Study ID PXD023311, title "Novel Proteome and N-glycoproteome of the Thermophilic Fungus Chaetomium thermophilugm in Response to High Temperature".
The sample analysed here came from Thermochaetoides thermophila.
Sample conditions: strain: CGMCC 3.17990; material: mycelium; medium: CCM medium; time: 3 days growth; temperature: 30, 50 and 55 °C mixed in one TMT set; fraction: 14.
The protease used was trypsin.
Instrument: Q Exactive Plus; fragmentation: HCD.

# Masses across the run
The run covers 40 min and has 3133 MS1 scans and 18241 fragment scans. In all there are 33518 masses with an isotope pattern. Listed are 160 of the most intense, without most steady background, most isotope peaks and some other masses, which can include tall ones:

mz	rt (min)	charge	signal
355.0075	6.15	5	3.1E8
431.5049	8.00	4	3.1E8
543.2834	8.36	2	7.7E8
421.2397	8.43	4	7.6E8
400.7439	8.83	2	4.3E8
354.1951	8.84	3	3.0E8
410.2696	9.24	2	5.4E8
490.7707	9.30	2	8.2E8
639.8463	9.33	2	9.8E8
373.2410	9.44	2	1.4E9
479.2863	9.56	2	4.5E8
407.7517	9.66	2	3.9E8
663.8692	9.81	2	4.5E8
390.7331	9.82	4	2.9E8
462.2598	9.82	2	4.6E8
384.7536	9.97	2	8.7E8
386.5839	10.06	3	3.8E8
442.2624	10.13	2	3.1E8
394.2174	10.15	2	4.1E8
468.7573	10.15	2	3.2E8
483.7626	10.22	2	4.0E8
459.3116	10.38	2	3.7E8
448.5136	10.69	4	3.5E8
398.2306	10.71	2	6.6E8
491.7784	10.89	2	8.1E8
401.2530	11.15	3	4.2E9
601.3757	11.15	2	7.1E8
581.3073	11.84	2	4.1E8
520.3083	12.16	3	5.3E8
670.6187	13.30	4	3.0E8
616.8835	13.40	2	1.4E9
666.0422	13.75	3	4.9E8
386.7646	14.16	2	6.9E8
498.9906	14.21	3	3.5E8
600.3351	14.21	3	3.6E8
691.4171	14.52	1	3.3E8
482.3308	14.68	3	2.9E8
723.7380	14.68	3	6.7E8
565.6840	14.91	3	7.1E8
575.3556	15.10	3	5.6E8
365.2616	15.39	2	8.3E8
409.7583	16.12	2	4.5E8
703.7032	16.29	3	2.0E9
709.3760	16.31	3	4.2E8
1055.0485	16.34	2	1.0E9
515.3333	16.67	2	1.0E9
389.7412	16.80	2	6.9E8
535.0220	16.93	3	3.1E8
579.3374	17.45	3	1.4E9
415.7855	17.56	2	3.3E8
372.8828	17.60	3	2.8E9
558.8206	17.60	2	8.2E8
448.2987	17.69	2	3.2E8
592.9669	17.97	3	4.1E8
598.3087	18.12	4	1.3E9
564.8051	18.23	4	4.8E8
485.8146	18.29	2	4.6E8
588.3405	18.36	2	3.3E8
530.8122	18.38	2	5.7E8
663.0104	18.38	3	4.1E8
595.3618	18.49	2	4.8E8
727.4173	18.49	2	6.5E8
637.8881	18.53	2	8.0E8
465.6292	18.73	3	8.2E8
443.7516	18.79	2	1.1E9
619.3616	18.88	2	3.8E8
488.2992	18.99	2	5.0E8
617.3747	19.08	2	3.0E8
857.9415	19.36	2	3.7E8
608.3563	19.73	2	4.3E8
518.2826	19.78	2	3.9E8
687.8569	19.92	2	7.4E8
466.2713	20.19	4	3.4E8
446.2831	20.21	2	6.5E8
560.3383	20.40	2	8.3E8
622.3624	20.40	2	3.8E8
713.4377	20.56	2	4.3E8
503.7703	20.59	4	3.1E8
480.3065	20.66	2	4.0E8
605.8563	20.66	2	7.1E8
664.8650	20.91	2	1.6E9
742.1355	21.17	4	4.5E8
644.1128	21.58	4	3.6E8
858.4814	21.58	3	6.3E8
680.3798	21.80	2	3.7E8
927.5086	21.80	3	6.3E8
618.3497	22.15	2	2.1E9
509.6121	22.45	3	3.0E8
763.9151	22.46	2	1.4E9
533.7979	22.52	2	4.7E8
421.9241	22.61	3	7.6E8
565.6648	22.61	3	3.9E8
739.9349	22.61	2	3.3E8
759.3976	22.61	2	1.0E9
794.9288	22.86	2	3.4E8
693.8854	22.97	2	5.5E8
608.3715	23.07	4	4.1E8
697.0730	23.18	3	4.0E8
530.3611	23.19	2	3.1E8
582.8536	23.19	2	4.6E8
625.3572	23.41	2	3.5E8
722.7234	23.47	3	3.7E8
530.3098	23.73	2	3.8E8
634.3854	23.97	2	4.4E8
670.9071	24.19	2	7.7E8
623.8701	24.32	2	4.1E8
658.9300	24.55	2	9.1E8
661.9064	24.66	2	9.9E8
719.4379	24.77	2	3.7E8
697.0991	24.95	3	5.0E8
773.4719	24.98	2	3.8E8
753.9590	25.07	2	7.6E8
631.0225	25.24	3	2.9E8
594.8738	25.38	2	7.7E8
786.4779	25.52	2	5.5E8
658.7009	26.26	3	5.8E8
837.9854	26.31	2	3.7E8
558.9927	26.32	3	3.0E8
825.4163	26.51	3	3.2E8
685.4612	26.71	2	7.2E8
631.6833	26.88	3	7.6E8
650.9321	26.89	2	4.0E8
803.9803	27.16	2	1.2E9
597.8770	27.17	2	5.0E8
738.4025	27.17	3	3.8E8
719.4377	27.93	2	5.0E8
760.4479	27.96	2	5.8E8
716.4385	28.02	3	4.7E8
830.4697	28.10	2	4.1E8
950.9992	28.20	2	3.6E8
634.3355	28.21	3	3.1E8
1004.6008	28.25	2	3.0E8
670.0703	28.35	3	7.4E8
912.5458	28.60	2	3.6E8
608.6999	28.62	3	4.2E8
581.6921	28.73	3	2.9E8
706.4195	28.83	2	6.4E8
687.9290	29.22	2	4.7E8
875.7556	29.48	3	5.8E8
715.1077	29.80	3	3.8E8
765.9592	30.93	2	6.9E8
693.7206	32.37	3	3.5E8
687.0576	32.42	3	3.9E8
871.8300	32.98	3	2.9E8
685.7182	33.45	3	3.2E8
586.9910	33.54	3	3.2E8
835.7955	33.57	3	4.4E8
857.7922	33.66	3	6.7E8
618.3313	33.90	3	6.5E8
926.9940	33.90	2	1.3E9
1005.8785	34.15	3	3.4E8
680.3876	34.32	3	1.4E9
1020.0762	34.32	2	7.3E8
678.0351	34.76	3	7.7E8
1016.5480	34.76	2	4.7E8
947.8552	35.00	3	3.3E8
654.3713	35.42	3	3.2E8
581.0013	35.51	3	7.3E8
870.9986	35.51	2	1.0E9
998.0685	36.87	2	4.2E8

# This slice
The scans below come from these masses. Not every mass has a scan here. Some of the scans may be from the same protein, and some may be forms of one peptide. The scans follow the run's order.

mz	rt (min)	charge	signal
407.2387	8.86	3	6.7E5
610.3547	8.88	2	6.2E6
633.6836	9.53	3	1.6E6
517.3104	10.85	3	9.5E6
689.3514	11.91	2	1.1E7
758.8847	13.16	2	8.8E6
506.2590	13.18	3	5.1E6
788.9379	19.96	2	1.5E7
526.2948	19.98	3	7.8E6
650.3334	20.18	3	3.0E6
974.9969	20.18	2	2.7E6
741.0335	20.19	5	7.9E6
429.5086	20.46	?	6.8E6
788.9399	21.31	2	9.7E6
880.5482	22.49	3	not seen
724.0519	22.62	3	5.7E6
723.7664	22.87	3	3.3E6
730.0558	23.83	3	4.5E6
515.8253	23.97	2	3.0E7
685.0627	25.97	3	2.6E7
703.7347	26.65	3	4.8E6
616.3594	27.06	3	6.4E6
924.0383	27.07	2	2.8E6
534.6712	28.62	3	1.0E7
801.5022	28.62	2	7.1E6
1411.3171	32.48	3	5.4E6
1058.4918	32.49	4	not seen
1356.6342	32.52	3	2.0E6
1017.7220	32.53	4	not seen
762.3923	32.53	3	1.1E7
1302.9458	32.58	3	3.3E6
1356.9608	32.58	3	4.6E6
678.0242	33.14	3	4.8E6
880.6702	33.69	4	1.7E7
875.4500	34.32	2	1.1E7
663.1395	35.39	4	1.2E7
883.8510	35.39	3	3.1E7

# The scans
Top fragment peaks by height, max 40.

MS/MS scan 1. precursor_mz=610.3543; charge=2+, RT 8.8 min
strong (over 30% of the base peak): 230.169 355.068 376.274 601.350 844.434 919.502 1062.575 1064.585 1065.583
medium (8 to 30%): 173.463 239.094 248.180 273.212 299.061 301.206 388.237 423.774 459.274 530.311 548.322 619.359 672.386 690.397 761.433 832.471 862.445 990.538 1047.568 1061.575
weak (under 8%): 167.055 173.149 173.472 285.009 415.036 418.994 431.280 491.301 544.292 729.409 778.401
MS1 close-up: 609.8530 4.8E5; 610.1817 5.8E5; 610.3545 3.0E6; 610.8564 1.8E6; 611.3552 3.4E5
Interpretation: (+229.16)-ASAAAAGDK(+229.16)
Est. probability: 99%
Source protein: Neutral ceramidase (CTHT_0041230, G0SA72, Chaetomium thermophilum)
Peak assignments: 230.169 [cleaved tag], 273.212 [a1+], 301.206 [b1+], 376.274 [y1+], 388.237 [b2+], 431.280 [a3+], 459.274 [b3+], 491.301 [y2+], 530.311 [b4+], 548.322 [y3+], 601.350 [b5+], 619.359 [y4+], 672.386 [b6+], 690.397 [y5+], 729.409 [b7+], 761.433 [y6+], 832.471 [y7+], 844.434 [b8+], 919.502 [y8+]

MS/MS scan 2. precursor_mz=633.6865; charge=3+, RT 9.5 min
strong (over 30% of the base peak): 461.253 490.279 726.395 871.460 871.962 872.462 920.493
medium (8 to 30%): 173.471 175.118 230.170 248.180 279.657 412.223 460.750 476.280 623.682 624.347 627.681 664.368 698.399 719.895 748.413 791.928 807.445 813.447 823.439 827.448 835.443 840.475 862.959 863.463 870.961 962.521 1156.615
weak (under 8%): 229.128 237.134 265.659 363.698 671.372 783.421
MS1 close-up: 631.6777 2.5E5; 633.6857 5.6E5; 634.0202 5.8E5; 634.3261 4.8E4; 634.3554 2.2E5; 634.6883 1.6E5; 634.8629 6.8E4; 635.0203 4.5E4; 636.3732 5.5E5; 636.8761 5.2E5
Interpretation: (+229.16)-GSSPPAPRPPPGPASAAR
Est. probability: 90%
Source protein: holo-[acyl-carrier-protein] synthase (CTHT_0015130, G0S1X0, Chaetomium thermophilum)
Peak assignments: 175.118 [y1+], 229.128 [y2-NH3+], 230.170 [cleaved tag], 363.698 [y8++], 412.223 [y9++], 460.750 [y10++], 461.253 [b3+], 490.279 [b8++], 627.681 [parent-H2O+++], 664.368 [b12++], 671.372 [y14++], 698.399 [a6+], 719.895 [y15++], 726.395 [b6+], 748.413 [b14++], 783.421 [b15-NH3++], 791.928 [b15++], 827.448 [b16++], 862.959 [b17++], 863.463 [b17++ iso1], 920.493 [y10+], 962.521 [b8-NH3+]

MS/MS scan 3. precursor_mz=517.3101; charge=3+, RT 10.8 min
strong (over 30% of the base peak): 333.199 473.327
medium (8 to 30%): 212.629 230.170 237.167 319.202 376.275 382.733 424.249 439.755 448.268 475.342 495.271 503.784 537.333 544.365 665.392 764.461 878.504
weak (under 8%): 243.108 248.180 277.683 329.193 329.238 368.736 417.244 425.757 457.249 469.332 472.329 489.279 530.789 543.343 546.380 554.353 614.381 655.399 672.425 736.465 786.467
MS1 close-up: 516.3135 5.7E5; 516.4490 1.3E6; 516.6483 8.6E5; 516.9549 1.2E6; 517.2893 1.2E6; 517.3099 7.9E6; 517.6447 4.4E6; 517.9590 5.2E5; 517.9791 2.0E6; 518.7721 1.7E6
Interpretation: (+229.16)-H(+57.02)IQVNQAPK(+229.16)
Est. probability: 90%
Source protein: Large ribosomal subunit protein uL22 (CTHT_0067970, G0SGY1, Chaetomium thermophilum)
Peak assignments: 212.629 [b1++], 230.170 [cleaved tag], 237.167 [y2++], 243.108 [int(NQ)], 333.199 [b3++], 376.275 [y1+], 382.733 [b4++], 424.249 [b1+], 439.755 [b5++], 473.327 [y2+], 495.271 [b6-NH3++], 503.784 [b6++], 530.789 [b7-NH3++], 537.333 [b2+], 544.365 [y3+], 655.399 [y4-NH3+], 665.392 [b3+], 672.425 [y4+], 736.465 [a4+], 764.461 [b4+], 786.467 [y5+], 878.504 [b5+]

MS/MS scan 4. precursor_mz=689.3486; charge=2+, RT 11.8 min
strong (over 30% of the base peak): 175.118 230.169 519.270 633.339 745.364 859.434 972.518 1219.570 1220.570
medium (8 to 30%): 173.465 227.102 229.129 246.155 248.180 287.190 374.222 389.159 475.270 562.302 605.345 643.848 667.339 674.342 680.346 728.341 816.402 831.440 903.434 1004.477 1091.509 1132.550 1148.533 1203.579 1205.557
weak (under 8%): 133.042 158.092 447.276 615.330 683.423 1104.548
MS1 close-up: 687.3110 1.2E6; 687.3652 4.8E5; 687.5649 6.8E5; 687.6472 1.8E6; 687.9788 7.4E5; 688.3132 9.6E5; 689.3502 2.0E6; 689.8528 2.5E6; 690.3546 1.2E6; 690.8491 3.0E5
Interpretation: (+229.16)-GSTSAPELC(+57.02)AR
Est. probability: 99%
Source protein: Transcription initiation factor IIB (CTHT_0035020, G0S6N6, Chaetomium thermophilum)
Peak assignments: 133.042 [Imm-C(cam)], 158.092 [y1-NH3+], 175.118 [y1+], 227.102 [int(PE)], 229.129 [y2-NH3+], 230.169 [cleaved tag], 246.155 [y2+], 287.190 [b1+], 374.222 [b2+], 389.159 [y3-NH3+], 447.276 [a3+], 475.270 [b3+], 519.270 [y4+], 562.302 [b4+], 605.345 [a5+], 615.330 [b5-H2O+], 633.339 [b5+], 680.346 [parent-H2O++], 728.341 [y6-NH3+], 745.364 [y6+], 816.402 [y7+], 831.440 [a7+], 859.434 [b7+], 903.434 [y8+], 972.518 [b8+], 1004.477 [y9+], 1091.509 [y10+], 1104.548 [a9+], 1132.550 [b9+], 1203.579 [b10+]

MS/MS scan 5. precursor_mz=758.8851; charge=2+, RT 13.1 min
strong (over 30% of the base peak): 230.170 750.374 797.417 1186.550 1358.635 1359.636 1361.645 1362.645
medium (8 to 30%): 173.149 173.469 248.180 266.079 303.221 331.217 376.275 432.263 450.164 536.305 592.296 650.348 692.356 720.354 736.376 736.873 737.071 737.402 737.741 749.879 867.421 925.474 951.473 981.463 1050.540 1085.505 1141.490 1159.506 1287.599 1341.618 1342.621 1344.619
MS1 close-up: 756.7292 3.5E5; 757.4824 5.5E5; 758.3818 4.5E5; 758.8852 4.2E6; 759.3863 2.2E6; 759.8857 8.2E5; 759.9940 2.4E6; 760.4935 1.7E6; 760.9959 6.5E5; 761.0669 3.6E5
Interpretation: (+229.16)-TTC(+57.02)QFNC(+57.02)K(+229.16)
Est. probability: 99%
Source protein: Survival factor 1 (CTHT_0031420, G0S4L4, Chaetomium thermophilum)
Peak assignments: 230.170 [cleaved tag], 303.221 [a1+], 331.217 [b1+], 376.275 [y1+], 432.263 [b2+], 536.305 [y2+], 592.296 [b3+], 650.348 [y3+], 692.356 [a4+], 720.354 [b4+], 749.879 [parent-H2O++], 750.374 [parent-NH3++], 797.417 [y4+], 867.421 [b5+], 925.474 [y5+], 981.463 [b6+], 1085.505 [y6+], 1141.490 [b7+], 1186.550 [y7+]

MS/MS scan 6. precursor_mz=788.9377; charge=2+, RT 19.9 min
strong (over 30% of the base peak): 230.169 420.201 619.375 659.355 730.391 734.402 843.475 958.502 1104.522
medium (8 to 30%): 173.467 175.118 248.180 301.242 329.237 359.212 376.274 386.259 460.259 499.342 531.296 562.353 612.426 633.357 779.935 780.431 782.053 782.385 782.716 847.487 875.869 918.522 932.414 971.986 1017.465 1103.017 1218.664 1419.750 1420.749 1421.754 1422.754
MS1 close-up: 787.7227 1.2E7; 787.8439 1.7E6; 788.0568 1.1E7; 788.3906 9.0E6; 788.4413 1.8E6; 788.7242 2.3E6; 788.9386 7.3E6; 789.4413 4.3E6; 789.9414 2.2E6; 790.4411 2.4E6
Interpretation: (+229.16)-ETAQAIN(+0.98)GWK(+229.16)
Est. probability: 99%
Source protein: Large ribosomal subunit protein uL22 (CTHT_0067970, G0SGY1, Chaetomium thermophilum)
Peak assignments: 230.169 [cleaved tag], 359.212 [b1+], 376.274 [y1+], 460.259 [b2+], 531.296 [b3+], 562.353 [y2+], 619.375 [y3+], 659.355 [b4+], 730.391 [b5+], 734.402 [y4+], 779.935 [parent-H2O++], 780.431 [parent-NH3++], 843.475 [b6+], 847.487 [y5+], 918.522 [y6+], 958.502 [b7+], 1218.664 [y9+]

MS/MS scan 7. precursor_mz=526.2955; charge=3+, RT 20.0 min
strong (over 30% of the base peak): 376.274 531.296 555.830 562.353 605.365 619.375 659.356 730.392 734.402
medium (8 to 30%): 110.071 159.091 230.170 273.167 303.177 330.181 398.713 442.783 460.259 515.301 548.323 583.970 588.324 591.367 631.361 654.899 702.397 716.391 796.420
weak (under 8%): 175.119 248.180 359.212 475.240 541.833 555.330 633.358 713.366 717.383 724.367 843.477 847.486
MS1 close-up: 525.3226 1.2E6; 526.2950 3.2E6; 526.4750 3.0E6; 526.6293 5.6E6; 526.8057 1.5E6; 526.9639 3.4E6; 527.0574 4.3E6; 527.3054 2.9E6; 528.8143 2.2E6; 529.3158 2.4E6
The same neutral mass as scan 6, at another charge and at about the same time. The peaks in common include that scan's b4+, b5+, b6+, y1+, y2+, y3+, y4+ and y5+.
Interpretation: (+229.16)-ETAQAIN(+0.98)GWK(+229.16)
Est. probability: 99%
Source protein: Large ribosomal subunit protein uL22 (CTHT_0067970, G0SGY1, Chaetomium thermophilum)
Peak assignments: 159.091 [Imm-W], 230.170 [cleaved tag], 273.167 [y2-NH3++], 359.212 [b1+], 376.274 [y1+], 460.259 [b2+], 531.296 [b3+], 562.353 [y2+], 619.375 [y3+], 631.361 [a4+], 659.356 [b4+], 702.397 [a5+], 713.366 [b5-NH3+], 716.391 [y4-H2O+], 717.383 [y4-NH3+], 730.392 [b5+], 734.402 [y4+], 843.477 [b6+], 847.486 [y5+]

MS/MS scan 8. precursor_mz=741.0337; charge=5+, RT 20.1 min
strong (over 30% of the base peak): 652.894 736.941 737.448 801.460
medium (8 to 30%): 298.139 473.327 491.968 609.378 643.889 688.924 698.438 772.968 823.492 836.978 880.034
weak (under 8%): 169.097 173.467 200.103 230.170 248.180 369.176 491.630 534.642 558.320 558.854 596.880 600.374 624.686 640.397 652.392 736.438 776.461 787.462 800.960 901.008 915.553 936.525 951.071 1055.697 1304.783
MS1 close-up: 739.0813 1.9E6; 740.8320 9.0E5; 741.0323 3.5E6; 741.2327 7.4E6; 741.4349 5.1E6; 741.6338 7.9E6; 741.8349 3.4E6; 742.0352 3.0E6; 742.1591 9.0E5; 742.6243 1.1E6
Interpretation: no reliable match

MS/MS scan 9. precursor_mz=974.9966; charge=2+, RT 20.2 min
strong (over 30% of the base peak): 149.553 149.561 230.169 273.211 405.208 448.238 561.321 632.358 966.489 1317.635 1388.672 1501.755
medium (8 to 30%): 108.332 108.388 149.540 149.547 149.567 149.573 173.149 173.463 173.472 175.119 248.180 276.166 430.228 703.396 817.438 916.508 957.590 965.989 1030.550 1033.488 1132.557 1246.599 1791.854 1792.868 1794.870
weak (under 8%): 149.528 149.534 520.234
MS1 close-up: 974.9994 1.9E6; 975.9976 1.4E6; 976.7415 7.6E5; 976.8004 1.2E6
Interpretation: (+229.16)-W(+31.99)LAANVNQTVADETR
Est. probability: 90%
Source protein: Triosephosphate isomerase (CTHT_0025650, G0S613, Chaetomium thermophilum)
Peak assignments: 175.119 [y1+], 230.169 [cleaved tag], 276.166 [y2+], 405.208 [y3+], 448.238 [b1+], 520.234 [y4+], 561.321 [b2+], 632.358 [b3+], 703.396 [b4+], 817.438 [b5+], 916.508 [b6+], 965.989 [parent-H2O++], 966.489 [parent-NH3++], 1030.550 [b7+], 1033.488 [y9+], 1132.557 [y10+], 1246.599 [y11+], 1317.635 [y12+], 1388.672 [y13+], 1501.755 [y14+]

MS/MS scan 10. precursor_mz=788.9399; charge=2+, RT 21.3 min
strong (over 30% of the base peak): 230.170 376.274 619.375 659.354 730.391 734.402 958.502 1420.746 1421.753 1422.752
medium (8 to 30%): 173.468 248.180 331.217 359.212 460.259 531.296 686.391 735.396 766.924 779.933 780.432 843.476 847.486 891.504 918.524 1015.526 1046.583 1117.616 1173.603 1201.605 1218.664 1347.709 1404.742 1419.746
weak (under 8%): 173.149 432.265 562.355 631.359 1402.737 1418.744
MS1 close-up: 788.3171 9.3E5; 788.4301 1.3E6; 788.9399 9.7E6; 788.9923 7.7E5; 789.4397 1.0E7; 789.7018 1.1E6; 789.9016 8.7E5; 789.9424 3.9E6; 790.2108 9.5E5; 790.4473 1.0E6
The same neutral mass as scan 7, at another charge. Shared peaks include scan 7's b4+, b5+, b6+, y1+, y2+, y3+, y4+ and y5+.
Interpretation: (+229.16)-ETAQAIN(+0.98)GWK(+229.16)
Est. probability: 99%
Source protein: Large ribosomal subunit protein uL22 (CTHT_0067970, G0SGY1, Chaetomium thermophilum)
Peak assignments: 230.170 [cleaved tag], 331.217 [a1+], 359.212 [b1+], 376.274 [y1+], 432.265 [a2+], 460.259 [b2+], 531.296 [b3+], 562.355 [y2+], 619.375 [y3+], 631.359 [a4+], 659.354 [b4+], 730.391 [b5+], 734.402 [y4+], 779.933 [parent-H2O++], 780.432 [parent-NH3++], 843.476 [b6+], 847.486 [y5+], 918.524 [y6+], 958.502 [b7+], 1015.526 [b8+], 1046.583 [y7+], 1117.616 [y8+], 1173.603 [a9+], 1201.605 [b9+], 1218.664 [y9+]

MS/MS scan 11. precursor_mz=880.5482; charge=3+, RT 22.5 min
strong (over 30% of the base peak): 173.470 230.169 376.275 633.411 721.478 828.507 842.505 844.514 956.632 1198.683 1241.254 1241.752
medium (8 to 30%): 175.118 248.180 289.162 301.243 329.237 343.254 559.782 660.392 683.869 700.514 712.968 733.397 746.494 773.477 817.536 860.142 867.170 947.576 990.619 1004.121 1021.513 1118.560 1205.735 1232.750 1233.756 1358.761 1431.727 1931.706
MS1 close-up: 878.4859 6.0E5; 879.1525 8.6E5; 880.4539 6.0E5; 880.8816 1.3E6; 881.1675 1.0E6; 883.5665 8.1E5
Interpretation: (+229.16)-IK(+229.16)YYGDQK(+229.16)PLIGSIK(+229.16)
Est. probability: 99%
Source protein: Neutral ceramidase (CTHT_0041230, G0SA72, Chaetomium thermophilum)
Peak assignments: 230.169 [cleaved tag], 343.254 [b1+], 376.275 [y1+], 633.411 [y4+], 700.514 [b2+], 712.968 [y9-NH3++], 721.478 [y9++], 746.494 [y5+], 842.505 [b8++], 947.576 [b10++], 956.632 [y7+], 1004.121 [b11++], 1198.683 [b6+]

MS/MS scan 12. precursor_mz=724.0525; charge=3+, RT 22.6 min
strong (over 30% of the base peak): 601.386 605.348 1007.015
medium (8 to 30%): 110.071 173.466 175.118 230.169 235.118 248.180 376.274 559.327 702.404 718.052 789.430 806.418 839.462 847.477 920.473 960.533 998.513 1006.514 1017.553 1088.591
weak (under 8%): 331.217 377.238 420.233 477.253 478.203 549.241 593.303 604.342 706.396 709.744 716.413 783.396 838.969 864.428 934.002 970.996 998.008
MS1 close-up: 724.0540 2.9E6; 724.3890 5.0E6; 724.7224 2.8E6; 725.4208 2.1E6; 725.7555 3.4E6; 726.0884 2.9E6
Interpretation: (+229.16)-FIDPHNEAGPFDPQK(+229.16)
Est. probability: 90%
Source protein: leucine--tRNA ligase (CTHT_0067600, G0SGU5, Chaetomium thermophilum)
Peak assignments: 110.071 [Imm-H], 230.169 [cleaved tag], 235.118 [int(PH)], 376.274 [y1+], 377.238 [b1+], 420.233 [b5++], 477.253 [b6++], 478.203 [int(PHNE)], 549.241 [int(PHNEA)], 601.386 [y3+], 605.348 [b3+], 702.404 [b4+], 716.413 [y4+], 783.396 [y12++], 839.462 [b5+], 960.533 [y6+], 1017.553 [y7+], 1088.591 [y8+]

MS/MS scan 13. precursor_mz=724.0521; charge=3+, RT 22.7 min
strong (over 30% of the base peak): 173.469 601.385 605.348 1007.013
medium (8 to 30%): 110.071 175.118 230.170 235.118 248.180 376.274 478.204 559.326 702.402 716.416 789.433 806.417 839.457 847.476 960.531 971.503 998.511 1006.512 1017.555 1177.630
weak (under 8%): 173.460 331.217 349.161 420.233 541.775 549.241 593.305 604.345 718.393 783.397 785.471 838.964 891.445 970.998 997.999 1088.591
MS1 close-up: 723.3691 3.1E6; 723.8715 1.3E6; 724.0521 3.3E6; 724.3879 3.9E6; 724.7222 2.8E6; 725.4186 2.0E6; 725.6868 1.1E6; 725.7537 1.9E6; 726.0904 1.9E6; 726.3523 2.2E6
Same precursor as scan 12 and at about the same time. Shared peaks include that scan's b5++, y1+, y3+, y4+, y6+, y7+, y8+ and y12++.
Interpretation: (+229.16)-FIDPHNEAGPFDPQK(+229.16)
Est. probability: 90%
Source protein: leucine--tRNA ligase (CTHT_0067600, G0SGU5, Chaetomium thermophilum)
Peak assignments: 110.071 [Imm-H], 230.170 [cleaved tag], 235.118 [int(PH)], 349.161 [int(PHN)], 376.274 [y1+], 420.233 [b5++], 478.204 [int(PHNE)], 541.775 [b7++], 549.241 [int(PHNEA)], 601.385 [y3+], 605.348 [b3+], 702.402 [b4+], 716.416 [y4+], 783.397 [y12++], 839.457 [b5+], 960.531 [y6+], 1017.555 [y7+], 1088.591 [y8+]

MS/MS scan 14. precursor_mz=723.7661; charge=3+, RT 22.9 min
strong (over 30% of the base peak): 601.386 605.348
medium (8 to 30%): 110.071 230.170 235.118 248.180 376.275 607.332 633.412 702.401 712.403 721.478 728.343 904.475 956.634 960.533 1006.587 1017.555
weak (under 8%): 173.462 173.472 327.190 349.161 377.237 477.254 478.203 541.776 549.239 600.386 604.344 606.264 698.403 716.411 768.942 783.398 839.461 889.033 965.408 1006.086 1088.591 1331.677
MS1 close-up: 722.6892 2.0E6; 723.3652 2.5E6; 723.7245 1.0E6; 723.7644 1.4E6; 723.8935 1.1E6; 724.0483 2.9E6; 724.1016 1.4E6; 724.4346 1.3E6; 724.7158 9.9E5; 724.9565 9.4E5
Compared with scan 11, this peptide measures about 470.35 Da lighter. Recurring here: scan 11's y1+, y4+, y7+ and y9++. Shifted by that mass, divided by the ion's charge: that scan's b6+ to 728.343 (b4+ here), b8++ to 607.332 (b6++ here), b10++ to 712.403 (b8++ here), b11++ to 768.942 (b9++ here).
Interpretation: (+229.16)-YYGDQK(+229.16)PLIGSIK(+229.16)
Est. probability: 99%
Source protein: Neutral ceramidase (CTHT_0041230, G0SA72, Chaetomium thermophilum)
Peak assignments: 230.170 [cleaved tag], 376.275 [y1+], 607.332 [b6++], 633.412 [y4+], 712.403 [b8++], 721.478 [y9++], 728.343 [b4+], 768.942 [b9++], 889.033 [y12++], 956.634 [y7+]
Probable co-eluting peptide: (+229.16)-FIDPHNEAGPFDPQK(+229.16), 3+, precursor 724.05. Ions: 601.386 [y3+], 605.348 [b3+], 702.401 [b4+], 716.411 [y4+], 839.461 [b5+], 960.533 [y6+], 1017.555 [y7+], 1088.591 [y8+], 1331.677 [y10+]

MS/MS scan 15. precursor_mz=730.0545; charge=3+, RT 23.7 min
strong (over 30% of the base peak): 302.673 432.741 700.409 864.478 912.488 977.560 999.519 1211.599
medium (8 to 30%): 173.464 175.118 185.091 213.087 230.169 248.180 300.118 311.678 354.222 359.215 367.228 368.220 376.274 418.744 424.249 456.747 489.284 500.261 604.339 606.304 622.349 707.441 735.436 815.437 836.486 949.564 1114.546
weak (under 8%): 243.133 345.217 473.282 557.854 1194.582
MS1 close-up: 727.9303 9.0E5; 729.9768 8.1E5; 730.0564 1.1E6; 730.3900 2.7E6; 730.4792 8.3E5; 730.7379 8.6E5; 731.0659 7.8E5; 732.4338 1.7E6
Interpretation: (+229.16)-HGPTLELPDSPDGGLNALR
Est. probability: 99%
Source protein: Uncharacterized protein (CTHT_0007650, G0RYR7, Chaetomium thermophilum)
Peak assignments: 175.118 [y1+], 185.091 [int(SP)], 213.087 [int(PD)], 230.169 [cleaved tag], 243.133 [int(LE)], 300.118 [int(PDS)], 302.673 [b4-H2O++], 311.678 [b4++], 359.215 [b5-H2O++], 367.228 [b1+], 368.220 [b5++], 424.249 [b2+], 432.741 [b6++], 456.747 [y9++], 473.282 [y4+], 489.284 [b7++], 500.261 [y10++], 604.339 [b4-H2O+], 606.304 [y12++], 622.349 [b4+], 700.409 [y7+], 707.441 [a5+], 735.436 [b5+], 815.437 [y8+], 836.486 [a6+], 864.478 [b6+], 912.488 [y9+], 949.564 [a7+], 977.560 [b7+], 999.519 [y10+], 1114.546 [y11+], 1194.582 [y12-NH3+], 1211.599 [y12+]

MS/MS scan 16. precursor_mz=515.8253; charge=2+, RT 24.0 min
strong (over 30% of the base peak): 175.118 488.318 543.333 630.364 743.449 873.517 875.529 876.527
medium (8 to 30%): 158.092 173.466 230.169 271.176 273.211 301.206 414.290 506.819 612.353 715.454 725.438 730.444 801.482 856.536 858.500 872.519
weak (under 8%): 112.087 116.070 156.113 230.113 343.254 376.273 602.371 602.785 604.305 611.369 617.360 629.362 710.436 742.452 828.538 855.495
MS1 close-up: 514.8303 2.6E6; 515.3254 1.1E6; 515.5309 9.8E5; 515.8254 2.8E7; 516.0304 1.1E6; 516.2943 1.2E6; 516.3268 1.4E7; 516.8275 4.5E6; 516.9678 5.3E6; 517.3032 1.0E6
Interpretation: (+229.16)-ALESLIR
Est. probability: 99%
Source protein: Pentafunctional AROM polypeptide (CTHT_0008860, G0S061, Chaetomium thermophilum)
Peak assignments: 112.087 [Imm-R-NH3], 158.092 [y1-NH3+], 175.118 [y1+], 230.169 [cleaved tag], 271.176 [y2-NH3+], 273.211 [a1+], 301.206 [b1+], 414.290 [b2+], 488.318 [y4+], 506.819 [parent-H2O++], 543.333 [b3+], 602.371 [a4+], 612.353 [b4-H2O+], 617.360 [y5+], 630.364 [b4+], 715.454 [a5+], 725.438 [b5-H2O+], 730.444 [y6+], 743.449 [b5+], 828.538 [a6+], 856.536 [b6+]

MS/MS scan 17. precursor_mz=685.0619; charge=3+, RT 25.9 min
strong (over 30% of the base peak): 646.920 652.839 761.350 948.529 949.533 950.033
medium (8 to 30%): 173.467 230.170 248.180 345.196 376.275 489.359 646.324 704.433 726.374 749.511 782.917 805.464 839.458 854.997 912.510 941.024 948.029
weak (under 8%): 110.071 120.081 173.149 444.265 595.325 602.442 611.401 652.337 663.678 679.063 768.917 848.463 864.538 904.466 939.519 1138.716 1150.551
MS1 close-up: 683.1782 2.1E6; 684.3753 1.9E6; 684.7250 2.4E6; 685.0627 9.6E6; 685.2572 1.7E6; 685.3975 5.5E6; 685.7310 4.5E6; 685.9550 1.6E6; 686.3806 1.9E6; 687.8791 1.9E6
Interpretation: (+229.16)-DVSDDAK(+229.16)DFILK(+229.16)
Est. probability: 99%
Source protein: calcium/calmodulin-dependent protein kinase (CTHT_0057770, G0SCM6, Chaetomium thermophilum)
Peak assignments: 120.081 [Imm-F], 230.170 [cleaved tag], 345.196 [b1+], 376.275 [y1+], 444.265 [b2+], 489.359 [y2+], 595.325 [b7++], 602.442 [y3+], 611.401 [y6++], 646.324 [b4+], 646.920 [y7++], 652.839 [b8++], 679.063 [parent-H2O+++], 704.433 [y8++], 726.374 [b9++], 749.511 [y4+], 761.350 [b5+], 782.917 [b10++], 805.464 [y10++], 839.458 [b11++], 854.997 [y11++], 864.538 [y5+]

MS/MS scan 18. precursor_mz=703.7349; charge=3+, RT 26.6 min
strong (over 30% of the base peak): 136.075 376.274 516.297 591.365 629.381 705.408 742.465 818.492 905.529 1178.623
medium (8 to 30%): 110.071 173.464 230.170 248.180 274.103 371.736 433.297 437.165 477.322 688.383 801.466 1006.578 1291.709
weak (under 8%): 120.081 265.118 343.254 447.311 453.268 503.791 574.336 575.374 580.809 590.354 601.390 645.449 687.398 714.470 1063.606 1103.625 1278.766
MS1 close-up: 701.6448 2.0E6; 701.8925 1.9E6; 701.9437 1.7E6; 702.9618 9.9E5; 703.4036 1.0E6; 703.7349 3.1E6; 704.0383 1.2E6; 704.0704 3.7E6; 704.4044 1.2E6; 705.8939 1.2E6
Interpretation: (+229.16)-TGQILYTGDILNNTK(+229.16)
Est. probability: 99%
Source protein: Nucleoporin NUP120 (NUP120, G0S0E7, Chaetomium thermophilum)
Peak assignments: 136.075 [Imm-Y], 230.170 [cleaved tag], 265.118 [int(YT)], 274.103 [int(TGD)], 376.274 [y1+], 437.165 [int(YTGD)], 477.322 [y2+], 516.297 [b3+], 574.336 [y3-NH3+], 591.365 [y3+], 601.390 [a4+], 629.381 [b4+], 687.398 [y4-H2O+], 688.383 [y4-NH3+], 705.408 [y4+], 714.470 [a5+], 742.465 [b5+], 801.466 [y5-NH3+], 818.492 [y5+], 905.529 [b6+], 1006.578 [b7+], 1063.606 [b8+], 1103.625 [y8+], 1178.623 [b9+], 1291.709 [b10+]

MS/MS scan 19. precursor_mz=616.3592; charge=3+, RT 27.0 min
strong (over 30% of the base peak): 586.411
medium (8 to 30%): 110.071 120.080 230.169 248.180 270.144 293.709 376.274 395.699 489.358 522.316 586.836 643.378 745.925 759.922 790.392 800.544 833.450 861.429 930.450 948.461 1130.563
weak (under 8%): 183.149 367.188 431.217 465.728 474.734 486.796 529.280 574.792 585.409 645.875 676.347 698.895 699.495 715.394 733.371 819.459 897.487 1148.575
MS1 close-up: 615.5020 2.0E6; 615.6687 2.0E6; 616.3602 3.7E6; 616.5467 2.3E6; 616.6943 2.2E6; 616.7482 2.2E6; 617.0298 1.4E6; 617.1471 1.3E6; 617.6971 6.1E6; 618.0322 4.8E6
Interpretation: (+229.16)-SPDFGGASVTIPLK(+229.16)
Est. probability: 99%
Source protein: Pentafunctional AROM polypeptide (CTHT_0008860, G0S061, Chaetomium thermophilum)
Peak assignments: 120.080 [Imm-F], 230.169 [cleaved tag], 293.709 [y3++], 376.274 [y1+], 489.358 [y2+], 529.280 [b3+], 586.411 [y3+], 676.347 [b4+], 699.495 [y4+], 733.371 [b5+], 790.392 [b6+], 800.544 [y5+], 861.429 [b7+], 930.450 [b8-H2O+], 948.461 [b8+], 1130.563 [b10-H2O+], 1148.575 [b10+]

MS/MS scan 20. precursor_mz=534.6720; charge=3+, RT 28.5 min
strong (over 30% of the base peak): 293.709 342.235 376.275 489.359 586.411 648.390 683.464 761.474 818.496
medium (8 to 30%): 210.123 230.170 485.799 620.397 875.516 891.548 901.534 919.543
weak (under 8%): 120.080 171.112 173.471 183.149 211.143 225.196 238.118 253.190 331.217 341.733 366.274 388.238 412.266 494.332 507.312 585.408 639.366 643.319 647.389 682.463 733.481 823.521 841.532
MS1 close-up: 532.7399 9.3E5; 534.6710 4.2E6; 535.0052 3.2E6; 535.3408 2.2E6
Interpretation: (+229.16)-TGFLIGTPPIK(+229.16)
Est. probability: 99%
Source protein: Oligopeptide transporter protein (CTHT_0074600, G0SI59, Chaetomium thermophilum)
Peak assignments: 120.080 [Imm-F], 171.112 [int(IG)], 183.149 [int(PI-CO)], 211.143 [int(PI)], 230.170 [cleaved tag], 293.709 [y3++], 331.217 [b1+], 342.235 [y4++], 376.275 [y1+], 388.238 [b2+], 412.266 [y6-H2O++], 489.359 [y2+], 507.312 [a3+], 586.411 [y3+], 620.397 [a4+], 648.390 [b4+], 683.464 [y4+], 733.481 [a5+], 761.474 [b5+], 818.496 [b6+], 823.521 [y6-H2O+], 841.532 [y6+], 891.548 [a7+], 901.534 [b7-H2O+], 919.543 [b7+]

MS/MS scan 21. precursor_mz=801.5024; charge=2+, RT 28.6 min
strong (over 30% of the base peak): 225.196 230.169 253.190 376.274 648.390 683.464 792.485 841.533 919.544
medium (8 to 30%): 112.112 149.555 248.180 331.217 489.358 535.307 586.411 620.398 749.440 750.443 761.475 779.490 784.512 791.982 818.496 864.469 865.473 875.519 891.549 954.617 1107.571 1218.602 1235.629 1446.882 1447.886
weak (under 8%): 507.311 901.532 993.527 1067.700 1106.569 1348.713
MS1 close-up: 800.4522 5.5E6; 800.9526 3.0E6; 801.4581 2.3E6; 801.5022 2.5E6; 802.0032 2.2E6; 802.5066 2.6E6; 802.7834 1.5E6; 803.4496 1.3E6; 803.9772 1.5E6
The same neutral mass as scan 20, in a different charge state and at about the same time. Recurring here: scan 20's b5+, b6+, b7+, y1+, y2+, y3+, y4+ and y6+.
Interpretation: (+229.16)-TGFLIGTPPIK(+229.16)
Est. probability: 99%
Source protein: Oligopeptide transporter protein (CTHT_0074600, G0SI59, Chaetomium thermophilum)
Peak assignments: 230.169 [cleaved tag], 331.217 [b1+], 376.274 [y1+], 489.358 [y2+], 507.311 [a3+], 535.307 [b3+], 586.411 [y3+], 620.398 [a4+], 648.390 [b4+], 683.464 [y4+], 761.475 [b5+], 784.512 [y5+], 818.496 [b6+], 841.533 [y6+], 891.549 [a7+], 901.532 [b7-H2O+], 919.544 [b7+], 954.617 [y7+], 1067.700 [y8+]

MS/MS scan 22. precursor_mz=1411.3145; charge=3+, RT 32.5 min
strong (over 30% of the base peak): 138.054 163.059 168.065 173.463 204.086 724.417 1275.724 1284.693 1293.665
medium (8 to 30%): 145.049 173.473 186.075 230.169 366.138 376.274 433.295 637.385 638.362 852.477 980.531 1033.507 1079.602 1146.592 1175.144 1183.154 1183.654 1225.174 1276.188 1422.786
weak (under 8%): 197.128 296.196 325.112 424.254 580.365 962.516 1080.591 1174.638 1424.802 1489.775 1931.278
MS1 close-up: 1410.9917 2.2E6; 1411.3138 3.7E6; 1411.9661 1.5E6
Interpretation: (+229.16)-AN(+1864.63)WTQLFPVVQQSGFGK(+229.16) via the M+2 peak
Est. probability: 90%
Source protein: Copper acquisition factor BIM1-like domain-containing protein (CTHT_0039950, G0S8Q3, Chaetomium thermophilum)
Peak assignments: 138.054 [ox HexNAc fragment], 168.065 [ox HexNAc-2H2O], 186.075 [ox HexNAc-H2O], 197.128 [int(PV)], 204.086 [ox HexNAc], 230.169 [cleaved tag], 296.196 [int(PVV)], 366.138 [ox HexHexNAc], 376.274 [y1+], 424.254 [int(PVVQ)], 433.295 [y2+], 580.365 [y3+], 637.385 [y4+], 638.362 [y10++], 724.417 [y5+], 852.477 [y6+], 962.516 [y7-H2O+], 980.531 [y7+], 1079.602 [y8+], 1183.154 [Y0++], 1183.654 [Y0++ iso1], 1275.724 [y10+], 1284.693 [Y1++], 1422.786 [y11+]

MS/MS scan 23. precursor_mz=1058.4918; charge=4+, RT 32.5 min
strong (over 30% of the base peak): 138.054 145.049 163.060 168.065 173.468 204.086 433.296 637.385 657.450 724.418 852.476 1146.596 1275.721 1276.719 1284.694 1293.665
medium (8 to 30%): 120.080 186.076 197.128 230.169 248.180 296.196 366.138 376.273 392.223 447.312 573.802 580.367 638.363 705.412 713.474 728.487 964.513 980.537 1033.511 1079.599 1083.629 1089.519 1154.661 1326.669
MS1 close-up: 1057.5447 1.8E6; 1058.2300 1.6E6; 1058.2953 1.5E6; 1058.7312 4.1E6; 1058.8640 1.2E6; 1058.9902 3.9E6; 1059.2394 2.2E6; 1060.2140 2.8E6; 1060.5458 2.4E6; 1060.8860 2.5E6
Interpretation: no peptide assigned

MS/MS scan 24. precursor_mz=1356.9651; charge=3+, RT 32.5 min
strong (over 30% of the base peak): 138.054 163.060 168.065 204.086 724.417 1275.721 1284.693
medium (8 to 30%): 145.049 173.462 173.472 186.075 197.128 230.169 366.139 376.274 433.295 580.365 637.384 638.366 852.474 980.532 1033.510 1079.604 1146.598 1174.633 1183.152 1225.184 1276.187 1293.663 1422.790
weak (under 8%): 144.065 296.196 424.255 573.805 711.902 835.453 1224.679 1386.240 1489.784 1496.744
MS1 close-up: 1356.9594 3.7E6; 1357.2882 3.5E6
Interpretation: (+229.16)-AN(+1702.58)WTQLFPVVQQSGFGK(+229.16) via the M+1 peak
Est. probability: 90%
Source protein: Copper acquisition factor BIM1-like domain-containing protein (CTHT_0039950, G0S8Q3, Chaetomium thermophilum)
Peak assignments: 138.054 [ox HexNAc fragment], 144.065 [ox HexNAc fragment], 168.065 [ox HexNAc-2H2O], 186.075 [ox HexNAc-H2O], 197.128 [int(PV)], 204.086 [ox HexNAc], 230.169 [cleaved tag], 296.196 [int(PVV)], 366.139 [ox HexHexNAc], 376.274 [y1+], 424.255 [int(PVVQ)], 433.295 [y2+], 580.365 [y3+], 637.384 [y4+], 638.366 [y10++], 711.902 [y11++], 724.417 [y5+], 835.453 [y6-NH3+], 852.474 [y6+], 980.532 [y7+], 1079.604 [y8+], 1183.152 [Y0++], 1275.721 [y10+], 1284.693 [Y1++], 1386.240 [Y2++], 1422.790 [y11+]

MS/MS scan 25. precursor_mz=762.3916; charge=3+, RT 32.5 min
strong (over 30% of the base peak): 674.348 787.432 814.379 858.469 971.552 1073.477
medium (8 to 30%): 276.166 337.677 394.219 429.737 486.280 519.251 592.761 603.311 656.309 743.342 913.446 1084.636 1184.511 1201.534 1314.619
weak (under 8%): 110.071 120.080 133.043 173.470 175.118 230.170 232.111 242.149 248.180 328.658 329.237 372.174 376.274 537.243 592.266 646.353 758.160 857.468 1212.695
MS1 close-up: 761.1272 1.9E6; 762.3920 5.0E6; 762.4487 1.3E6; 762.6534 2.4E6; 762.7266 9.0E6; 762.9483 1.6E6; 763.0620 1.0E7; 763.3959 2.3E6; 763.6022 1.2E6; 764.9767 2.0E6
Interpretation: (+229.16)-VC(+57.02)NALALLQC(+57.02)VASHNETR
Est. probability: 99%
Source protein: Putative cell differentiation protein (CTHT_0041220, G0SA71, Chaetomium thermophilum)
Peak assignments: 110.071 [Imm-H], 133.043 [Imm-C(cam)], 175.118 [y1+], 230.170 [cleaved tag], 242.149 [int(LQ)], 276.166 [y2+], 328.658 [y5++], 329.237 [b1+], 372.174 [y6++], 519.251 [y4+], 537.243 [y9++], 592.266 [y10-H2O++], 592.761 [y10-NH3++], 603.311 [b3+], 646.353 [a4+], 656.309 [y5+], 674.348 [b4+], 743.342 [y6+], 787.432 [b5+], 814.379 [y7+], 858.469 [b6+], 913.446 [y8+], 971.552 [b7+], 1073.477 [y9+], 1084.636 [b8+], 1184.511 [y10-NH3+], 1201.534 [y10+], 1212.695 [b9+], 1314.619 [y11+]

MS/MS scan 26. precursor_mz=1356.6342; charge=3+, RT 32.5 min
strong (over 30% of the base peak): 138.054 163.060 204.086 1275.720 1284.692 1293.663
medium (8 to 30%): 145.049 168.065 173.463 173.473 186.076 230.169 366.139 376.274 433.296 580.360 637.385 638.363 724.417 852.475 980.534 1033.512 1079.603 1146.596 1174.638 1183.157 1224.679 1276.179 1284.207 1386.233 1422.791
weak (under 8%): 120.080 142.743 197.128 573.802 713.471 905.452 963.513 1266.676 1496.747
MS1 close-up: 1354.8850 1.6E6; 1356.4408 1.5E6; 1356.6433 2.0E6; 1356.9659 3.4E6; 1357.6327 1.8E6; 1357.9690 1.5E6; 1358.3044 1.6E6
Interpretation: (+229.16)-AN(+1702.58)WTQLFPVVQQSGFGK(+229.16)
Est. probability: 90%
Source protein: Copper acquisition factor BIM1-like domain-containing protein (CTHT_0039950, G0S8Q3, Chaetomium thermophilum)
Peak assignments: 120.080 [Imm-F], 138.054 [ox HexNAc fragment], 168.065 [ox HexNAc-2H2O], 186.076 [ox HexNAc-H2O], 197.128 [int(PV)], 204.086 [ox HexNAc], 230.169 [cleaved tag], 366.139 [ox HexHexNAc], 376.274 [y1+], 433.296 [y2+], 580.360 [y3+], 637.385 [y4+], 638.363 [y10++], 724.417 [y5+], 852.475 [y6+], 963.513 [y7-NH3+], 980.534 [y7+], 1079.603 [y8+], 1183.157 [Y0++], 1275.720 [y10+], 1284.692 [Y1++], 1386.233 [Y2++], 1422.791 [y11+]

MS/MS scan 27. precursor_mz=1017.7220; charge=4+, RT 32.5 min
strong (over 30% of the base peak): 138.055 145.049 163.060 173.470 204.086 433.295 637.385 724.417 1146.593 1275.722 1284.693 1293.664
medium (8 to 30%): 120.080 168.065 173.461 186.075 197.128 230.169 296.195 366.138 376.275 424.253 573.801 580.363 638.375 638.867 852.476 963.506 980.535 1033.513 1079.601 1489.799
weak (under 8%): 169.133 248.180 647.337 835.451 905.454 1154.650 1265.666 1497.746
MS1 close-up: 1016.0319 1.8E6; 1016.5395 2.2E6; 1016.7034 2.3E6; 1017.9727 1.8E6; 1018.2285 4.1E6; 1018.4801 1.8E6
Interpretation: unidentified

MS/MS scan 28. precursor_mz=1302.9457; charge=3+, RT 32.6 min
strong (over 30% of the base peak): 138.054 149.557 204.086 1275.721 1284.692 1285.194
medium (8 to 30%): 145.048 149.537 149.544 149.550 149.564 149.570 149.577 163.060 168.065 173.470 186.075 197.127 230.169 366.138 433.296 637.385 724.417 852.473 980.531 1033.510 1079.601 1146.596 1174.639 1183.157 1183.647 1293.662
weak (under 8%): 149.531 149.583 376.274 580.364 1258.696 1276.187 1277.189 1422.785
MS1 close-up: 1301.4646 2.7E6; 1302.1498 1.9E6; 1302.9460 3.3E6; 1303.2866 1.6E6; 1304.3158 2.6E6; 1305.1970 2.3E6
Interpretation: (+229.16)-AN(+1540.53)WTQLFPVVQQSGFGK(+229.16) via the M+1 peak
Est. probability: 90%
Source protein: Copper acquisition factor BIM1-like domain-containing protein (CTHT_0039950, G0S8Q3, Chaetomium thermophilum)
Peak assignments: 138.054 [ox HexNAc fragment], 168.065 [ox HexNAc-2H2O], 186.075 [ox HexNAc-H2O], 197.127 [int(PV)], 204.086 [ox HexNAc], 230.169 [cleaved tag], 366.138 [ox HexHexNAc], 376.274 [y1+], 433.296 [y2+], 580.364 [y3+], 637.385 [y4+], 724.417 [y5+], 852.473 [y6+], 980.531 [y7+], 1079.601 [y8+], 1183.157 [Y0++], 1258.696 [y10-NH3+], 1275.721 [y10+], 1284.692 [Y1++], 1285.194 [Y1++ iso1], 1422.785 [y11+]

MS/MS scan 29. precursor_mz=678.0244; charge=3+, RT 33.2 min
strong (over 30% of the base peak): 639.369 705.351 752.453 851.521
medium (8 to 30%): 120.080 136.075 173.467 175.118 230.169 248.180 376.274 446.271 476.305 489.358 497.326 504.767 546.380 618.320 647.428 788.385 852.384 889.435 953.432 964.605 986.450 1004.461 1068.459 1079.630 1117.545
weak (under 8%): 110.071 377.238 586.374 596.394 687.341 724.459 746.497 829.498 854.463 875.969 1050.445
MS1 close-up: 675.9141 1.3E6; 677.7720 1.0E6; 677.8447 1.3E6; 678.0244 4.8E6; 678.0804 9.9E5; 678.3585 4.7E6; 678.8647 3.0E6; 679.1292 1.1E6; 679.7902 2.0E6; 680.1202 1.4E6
Interpretation: (+229.16)-FVYLVLDTM(+15.99)SGDTAVR
Est. probability: 99%
Source protein: Neutral ceramidase (CTHT_0041230, G0SA72, Chaetomium thermophilum)
Peak assignments: 120.080 [Imm-F], 136.075 [Imm-Y], 175.118 [y1+], 230.169 [cleaved tag], 377.238 [b1+], 446.271 [y4+], 476.305 [b2+], 618.320 [y6+], 639.369 [b3+], 687.341 [y7-H2O+], 705.351 [y7+], 724.459 [a4+], 752.453 [b4+], 788.385 [y8-CH4SO+], 851.521 [b5+], 852.384 [y8+], 889.435 [y9-CH4SO+], 953.432 [y9+], 964.605 [b6+], 1004.461 [y10-CH4SO+], 1050.445 [y10-H2O+], 1068.459 [y10+], 1079.630 [b7+], 1117.545 [y11-CH4SO+]

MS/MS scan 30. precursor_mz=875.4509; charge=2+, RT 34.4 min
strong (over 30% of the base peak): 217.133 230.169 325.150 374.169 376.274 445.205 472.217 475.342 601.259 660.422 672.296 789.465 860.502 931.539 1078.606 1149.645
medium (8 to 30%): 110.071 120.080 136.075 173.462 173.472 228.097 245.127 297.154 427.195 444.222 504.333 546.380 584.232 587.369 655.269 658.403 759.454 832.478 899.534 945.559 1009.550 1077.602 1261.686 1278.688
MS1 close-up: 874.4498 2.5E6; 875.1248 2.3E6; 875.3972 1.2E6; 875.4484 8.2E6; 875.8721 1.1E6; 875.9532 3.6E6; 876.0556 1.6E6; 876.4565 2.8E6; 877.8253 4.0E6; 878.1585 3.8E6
Interpretation: (+42.01)-ANPFEAFAAENAVK(+229.16)
Est. probability: 99%
Source protein: Transcription initiation factor IIB (CTHT_0035020, G0S6N6, Chaetomium thermophilum)
Peak assignments: 120.080 [Imm-F], 217.133 [int(PF-CO)], 228.097 [b2+], 230.169 [cleaved tag], 245.127 [int(PF)], 297.154 [a3+], 325.150 [b3+], 374.169 [int(PFE)], 376.274 [y1+], 444.222 [a4+], 445.205 [int(PFEA)], 472.217 [b4+], 475.342 [y2+], 546.380 [y3+], 584.232 [b5-NH3+], 601.259 [b5+], 655.269 [b6-NH3+], 660.422 [y4+], 672.296 [b6+], 789.465 [y5+], 860.502 [y6+], 931.539 [y7+], 1078.606 [y8+], 1149.645 [y9+], 1278.688 [y10+]

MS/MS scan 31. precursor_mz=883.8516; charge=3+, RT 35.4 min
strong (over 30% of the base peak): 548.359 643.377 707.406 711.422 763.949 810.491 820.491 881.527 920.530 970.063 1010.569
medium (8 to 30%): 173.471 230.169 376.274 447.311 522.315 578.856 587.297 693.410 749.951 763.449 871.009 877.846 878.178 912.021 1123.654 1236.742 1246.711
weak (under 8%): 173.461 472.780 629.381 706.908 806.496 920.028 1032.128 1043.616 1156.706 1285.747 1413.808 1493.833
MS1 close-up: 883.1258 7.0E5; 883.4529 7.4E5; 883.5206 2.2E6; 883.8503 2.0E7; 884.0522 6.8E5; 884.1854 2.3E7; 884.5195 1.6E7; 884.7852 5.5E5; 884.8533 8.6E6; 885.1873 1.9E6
Interpretation: (+229.16)-NQDK(+229.16)VIEQLLEAVYTAK(+229.16)
Est. probability: 99%
Source protein: V-type proton ATPase subunit G (CTHT_0045530, G0S9E2, Chaetomium thermophilum)
Peak assignments: 230.169 [cleaved tag], 376.274 [y1+], 447.311 [y2+], 472.780 [b4++], 522.315 [b5++], 548.359 [y3+], 578.856 [b6++], 587.297 [b3+], 643.377 [b7++], 693.410 [y4-H2O+], 707.406 [b8++], 711.422 [y4+], 763.949 [b9++], 810.491 [y5+], 820.491 [b10++], 877.846 [parent-H2O+++], 878.178 [parent-NH3+++], 881.527 [y6+], 912.021 [b12-NH3++], 920.530 [b12++], 970.063 [b13++], 1010.569 [y7+], 1032.128 [y14++], 1043.616 [b5+], 1123.654 [y8+], 1156.706 [b6+], 1236.742 [y9+], 1285.747 [b7+], 1413.808 [b8+], 1493.833 [y11+]

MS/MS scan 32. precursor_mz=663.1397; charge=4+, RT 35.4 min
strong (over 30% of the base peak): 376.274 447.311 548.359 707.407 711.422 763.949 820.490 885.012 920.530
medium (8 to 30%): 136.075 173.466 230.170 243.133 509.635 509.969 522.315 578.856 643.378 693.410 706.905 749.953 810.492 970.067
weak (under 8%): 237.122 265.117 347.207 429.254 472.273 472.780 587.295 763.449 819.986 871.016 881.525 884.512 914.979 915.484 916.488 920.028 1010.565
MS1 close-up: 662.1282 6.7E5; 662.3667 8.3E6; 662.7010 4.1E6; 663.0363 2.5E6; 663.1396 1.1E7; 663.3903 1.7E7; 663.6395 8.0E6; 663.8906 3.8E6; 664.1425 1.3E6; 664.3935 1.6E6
Same neutral mass as scan 31, in a different charge state and at about the same time. Recurring here: scan 31's b13++, y1+, y2+, y3+, y4+, y5+, y6+ and y7+.
Interpretation: (+229.16)-NQDK(+229.16)VIEQLLEAVYTAK(+229.16)
Est. probability: 99%
Source protein: V-type proton ATPase subunit G (CTHT_0045530, G0S9E2, Chaetomium thermophilum)
Peak assignments: 136.075 [Imm-Y], 230.170 [cleaved tag], 237.122 [int(YT-CO)], 243.133 [int(IE)], 265.117 [int(YT)], 347.207 [y4-H2O++], 376.274 [y1+], 447.311 [y2+], 472.273 [b2+], 472.780 [b4++], 522.315 [b5++], 548.359 [y3+], 578.856 [b6++], 587.295 [b3+], 643.378 [b7++], 693.410 [y4-H2O+], 707.407 [b8++], 711.422 [y4+], 763.949 [b9++], 810.492 [y5+], 820.490 [b10++], 881.525 [y6+], 885.012 [b11++], 920.530 [b12++], 970.067 [b13++], 1010.565 [y7+]

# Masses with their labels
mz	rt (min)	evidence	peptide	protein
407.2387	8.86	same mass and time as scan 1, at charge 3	(+229.16)-ASAAAAGDK(+229.16)	Neutral ceramidase (G0SA72)
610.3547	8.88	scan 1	(+229.16)-ASAAAAGDK(+229.16)	Neutral ceramidase (G0SA72)
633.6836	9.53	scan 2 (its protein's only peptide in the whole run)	(+229.16)-GSSPPAPRPPPGPASAAR	holo-[acyl-carrier-protein] synthase (G0S1X0) (rests on one peptide)
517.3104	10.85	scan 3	(+229.16)-H(+57.02)IQVNQAPK(+229.16)	Large ribosomal subunit protein uL22 (G0SGY1)
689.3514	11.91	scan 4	(+229.16)-GSTSAPELC(+57.02)AR	Transcription initiation factor IIB (G0S6N6)
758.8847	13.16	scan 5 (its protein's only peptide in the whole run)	(+229.16)-TTC(+57.02)QFNC(+57.02)K(+229.16)	Survival factor 1 (G0S4L4) (rests on one peptide)
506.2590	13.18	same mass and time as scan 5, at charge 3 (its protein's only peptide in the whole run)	(+229.16)-TTC(+57.02)QFNC(+57.02)K(+229.16)	Survival factor 1 (G0S4L4) (rests on one peptide)
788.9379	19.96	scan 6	(+229.16)-ETAQAIN(+0.98)GWK(+229.16)	Large ribosomal subunit protein uL22 (G0SGY1)
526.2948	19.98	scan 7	(+229.16)-ETAQAIN(+0.98)GWK(+229.16)	Large ribosomal subunit protein uL22 (G0SGY1)
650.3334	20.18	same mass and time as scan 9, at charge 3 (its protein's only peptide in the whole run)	(+229.16)-W(+31.99)LAANVNQTVADETR	Triosephosphate isomerase (G0S613) (rests on one peptide)
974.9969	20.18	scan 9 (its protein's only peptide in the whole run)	(+229.16)-W(+31.99)LAANVNQTVADETR	Triosephosphate isomerase (G0S613) (rests on one peptide)
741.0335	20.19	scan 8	unassigned	-
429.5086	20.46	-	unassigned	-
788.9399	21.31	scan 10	(+229.16)-ETAQAIN(+0.98)GWK(+229.16)	Large ribosomal subunit protein uL22 (G0SGY1)
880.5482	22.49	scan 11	(+229.16)-IK(+229.16)YYGDQK(+229.16)PLIGSIK(+229.16)	Neutral ceramidase (G0SA72)
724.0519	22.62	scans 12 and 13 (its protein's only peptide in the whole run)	(+229.16)-FIDPHNEAGPFDPQK(+229.16)	leucine--tRNA ligase (G0SGU5) (rests on one peptide)
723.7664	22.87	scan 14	(+229.16)-YYGDQK(+229.16)PLIGSIK(+229.16)	Neutral ceramidase (G0SA72)
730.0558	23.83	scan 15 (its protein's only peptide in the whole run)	(+229.16)-HGPTLELPDSPDGGLNALR	Uncharacterized protein (G0RYR7) (rests on one peptide)
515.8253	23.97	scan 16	(+229.16)-ALESLIR	Pentafunctional AROM polypeptide (G0S061)
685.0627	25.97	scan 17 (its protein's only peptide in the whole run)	(+229.16)-DVSDDAK(+229.16)DFILK(+229.16)	calcium/calmodulin-dependent protein kinase (G0SCM6) (rests on one peptide)
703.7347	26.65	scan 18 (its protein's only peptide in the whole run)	(+229.16)-TGQILYTGDILNNTK(+229.16)	NUP120 (rests on one peptide)
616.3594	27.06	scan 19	(+229.16)-SPDFGGASVTIPLK(+229.16)	Pentafunctional AROM polypeptide (G0S061)
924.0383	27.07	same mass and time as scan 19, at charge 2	(+229.16)-SPDFGGASVTIPLK(+229.16)	Pentafunctional AROM polypeptide (G0S061)
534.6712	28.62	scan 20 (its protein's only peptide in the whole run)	(+229.16)-TGFLIGTPPIK(+229.16)	Oligopeptide transporter protein (G0SI59) (rests on one peptide)
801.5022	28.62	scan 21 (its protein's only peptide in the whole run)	(+229.16)-TGFLIGTPPIK(+229.16)	Oligopeptide transporter protein (G0SI59) (rests on one peptide)
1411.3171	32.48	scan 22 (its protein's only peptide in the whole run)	(+229.16)-AN(+1864.63)WTQLFPVVQQSGFGK(+229.16) via the M+2 peak	Copper acquisition factor BIM1-like domain-containing protein (G0S8Q3) (rests on one peptide)
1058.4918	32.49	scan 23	unassigned	-
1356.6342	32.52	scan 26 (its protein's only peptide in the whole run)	(+229.16)-AN(+1702.58)WTQLFPVVQQSGFGK(+229.16)	Copper acquisition factor BIM1-like domain-containing protein (G0S8Q3) (rests on one peptide)
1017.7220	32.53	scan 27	unassigned	-
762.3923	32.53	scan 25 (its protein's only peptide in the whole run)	(+229.16)-VC(+57.02)NALALLQC(+57.02)VASHNETR	Putative cell differentiation protein (G0SA71) (rests on one peptide)
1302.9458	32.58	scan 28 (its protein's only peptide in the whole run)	(+229.16)-AN(+1540.53)WTQLFPVVQQSGFGK(+229.16) via the M+1 peak	Copper acquisition factor BIM1-like domain-containing protein (G0S8Q3) (rests on one peptide)
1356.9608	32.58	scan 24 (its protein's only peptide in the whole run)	(+229.16)-AN(+1702.58)WTQLFPVVQQSGFGK(+229.16) via the M+1 peak	Copper acquisition factor BIM1-like domain-containing protein (G0S8Q3) (rests on one peptide)
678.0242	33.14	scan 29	(+229.16)-FVYLVLDTM(+15.99)SGDTAVR	Neutral ceramidase (G0SA72)
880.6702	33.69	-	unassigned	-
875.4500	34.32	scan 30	(+42.01)-ANPFEAFAAENAVK(+229.16)	Transcription initiation factor IIB (G0S6N6)
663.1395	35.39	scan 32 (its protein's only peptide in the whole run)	(+229.16)-NQDK(+229.16)VIEQLLEAVYTAK(+229.16)	V-type proton ATPase subunit G (G0S9E2) (rests on one peptide)
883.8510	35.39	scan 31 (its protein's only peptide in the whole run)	(+229.16)-NQDK(+229.16)VIEQLLEAVYTAK(+229.16)	V-type proton ATPase subunit G (G0S9E2) (rests on one peptide)

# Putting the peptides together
- Scans 1, 11, 14 and 29: 4 peptides of Neutral ceramidase (CTHT_0041230, G0SA72, Chaetomium thermophilum). These scans cover residues 52-60, 113-128 and 725-739 of its 751 residues.
- Scans 3, 6, 7 and 10: 2 peptides of Large ribosomal subunit protein uL22 (CTHT_0067970, G0SGY1, Chaetomium thermophilum). These scans cover residues 31-40 and 116-124 of its 187 residues.
- Scans 4 and 30: 2 peptides of Transcription initiation factor IIB (CTHT_0035020, G0S6N6, Chaetomium thermophilum). These scans cover residues 2-15 and 239-249 of its 352 residues.
- Scans 16 and 19: 2 peptides of Pentafunctional AROM polypeptide (CTHT_0008860, G0S061, Chaetomium thermophilum). These scans cover residues 1333-1353 of its 1581 residues.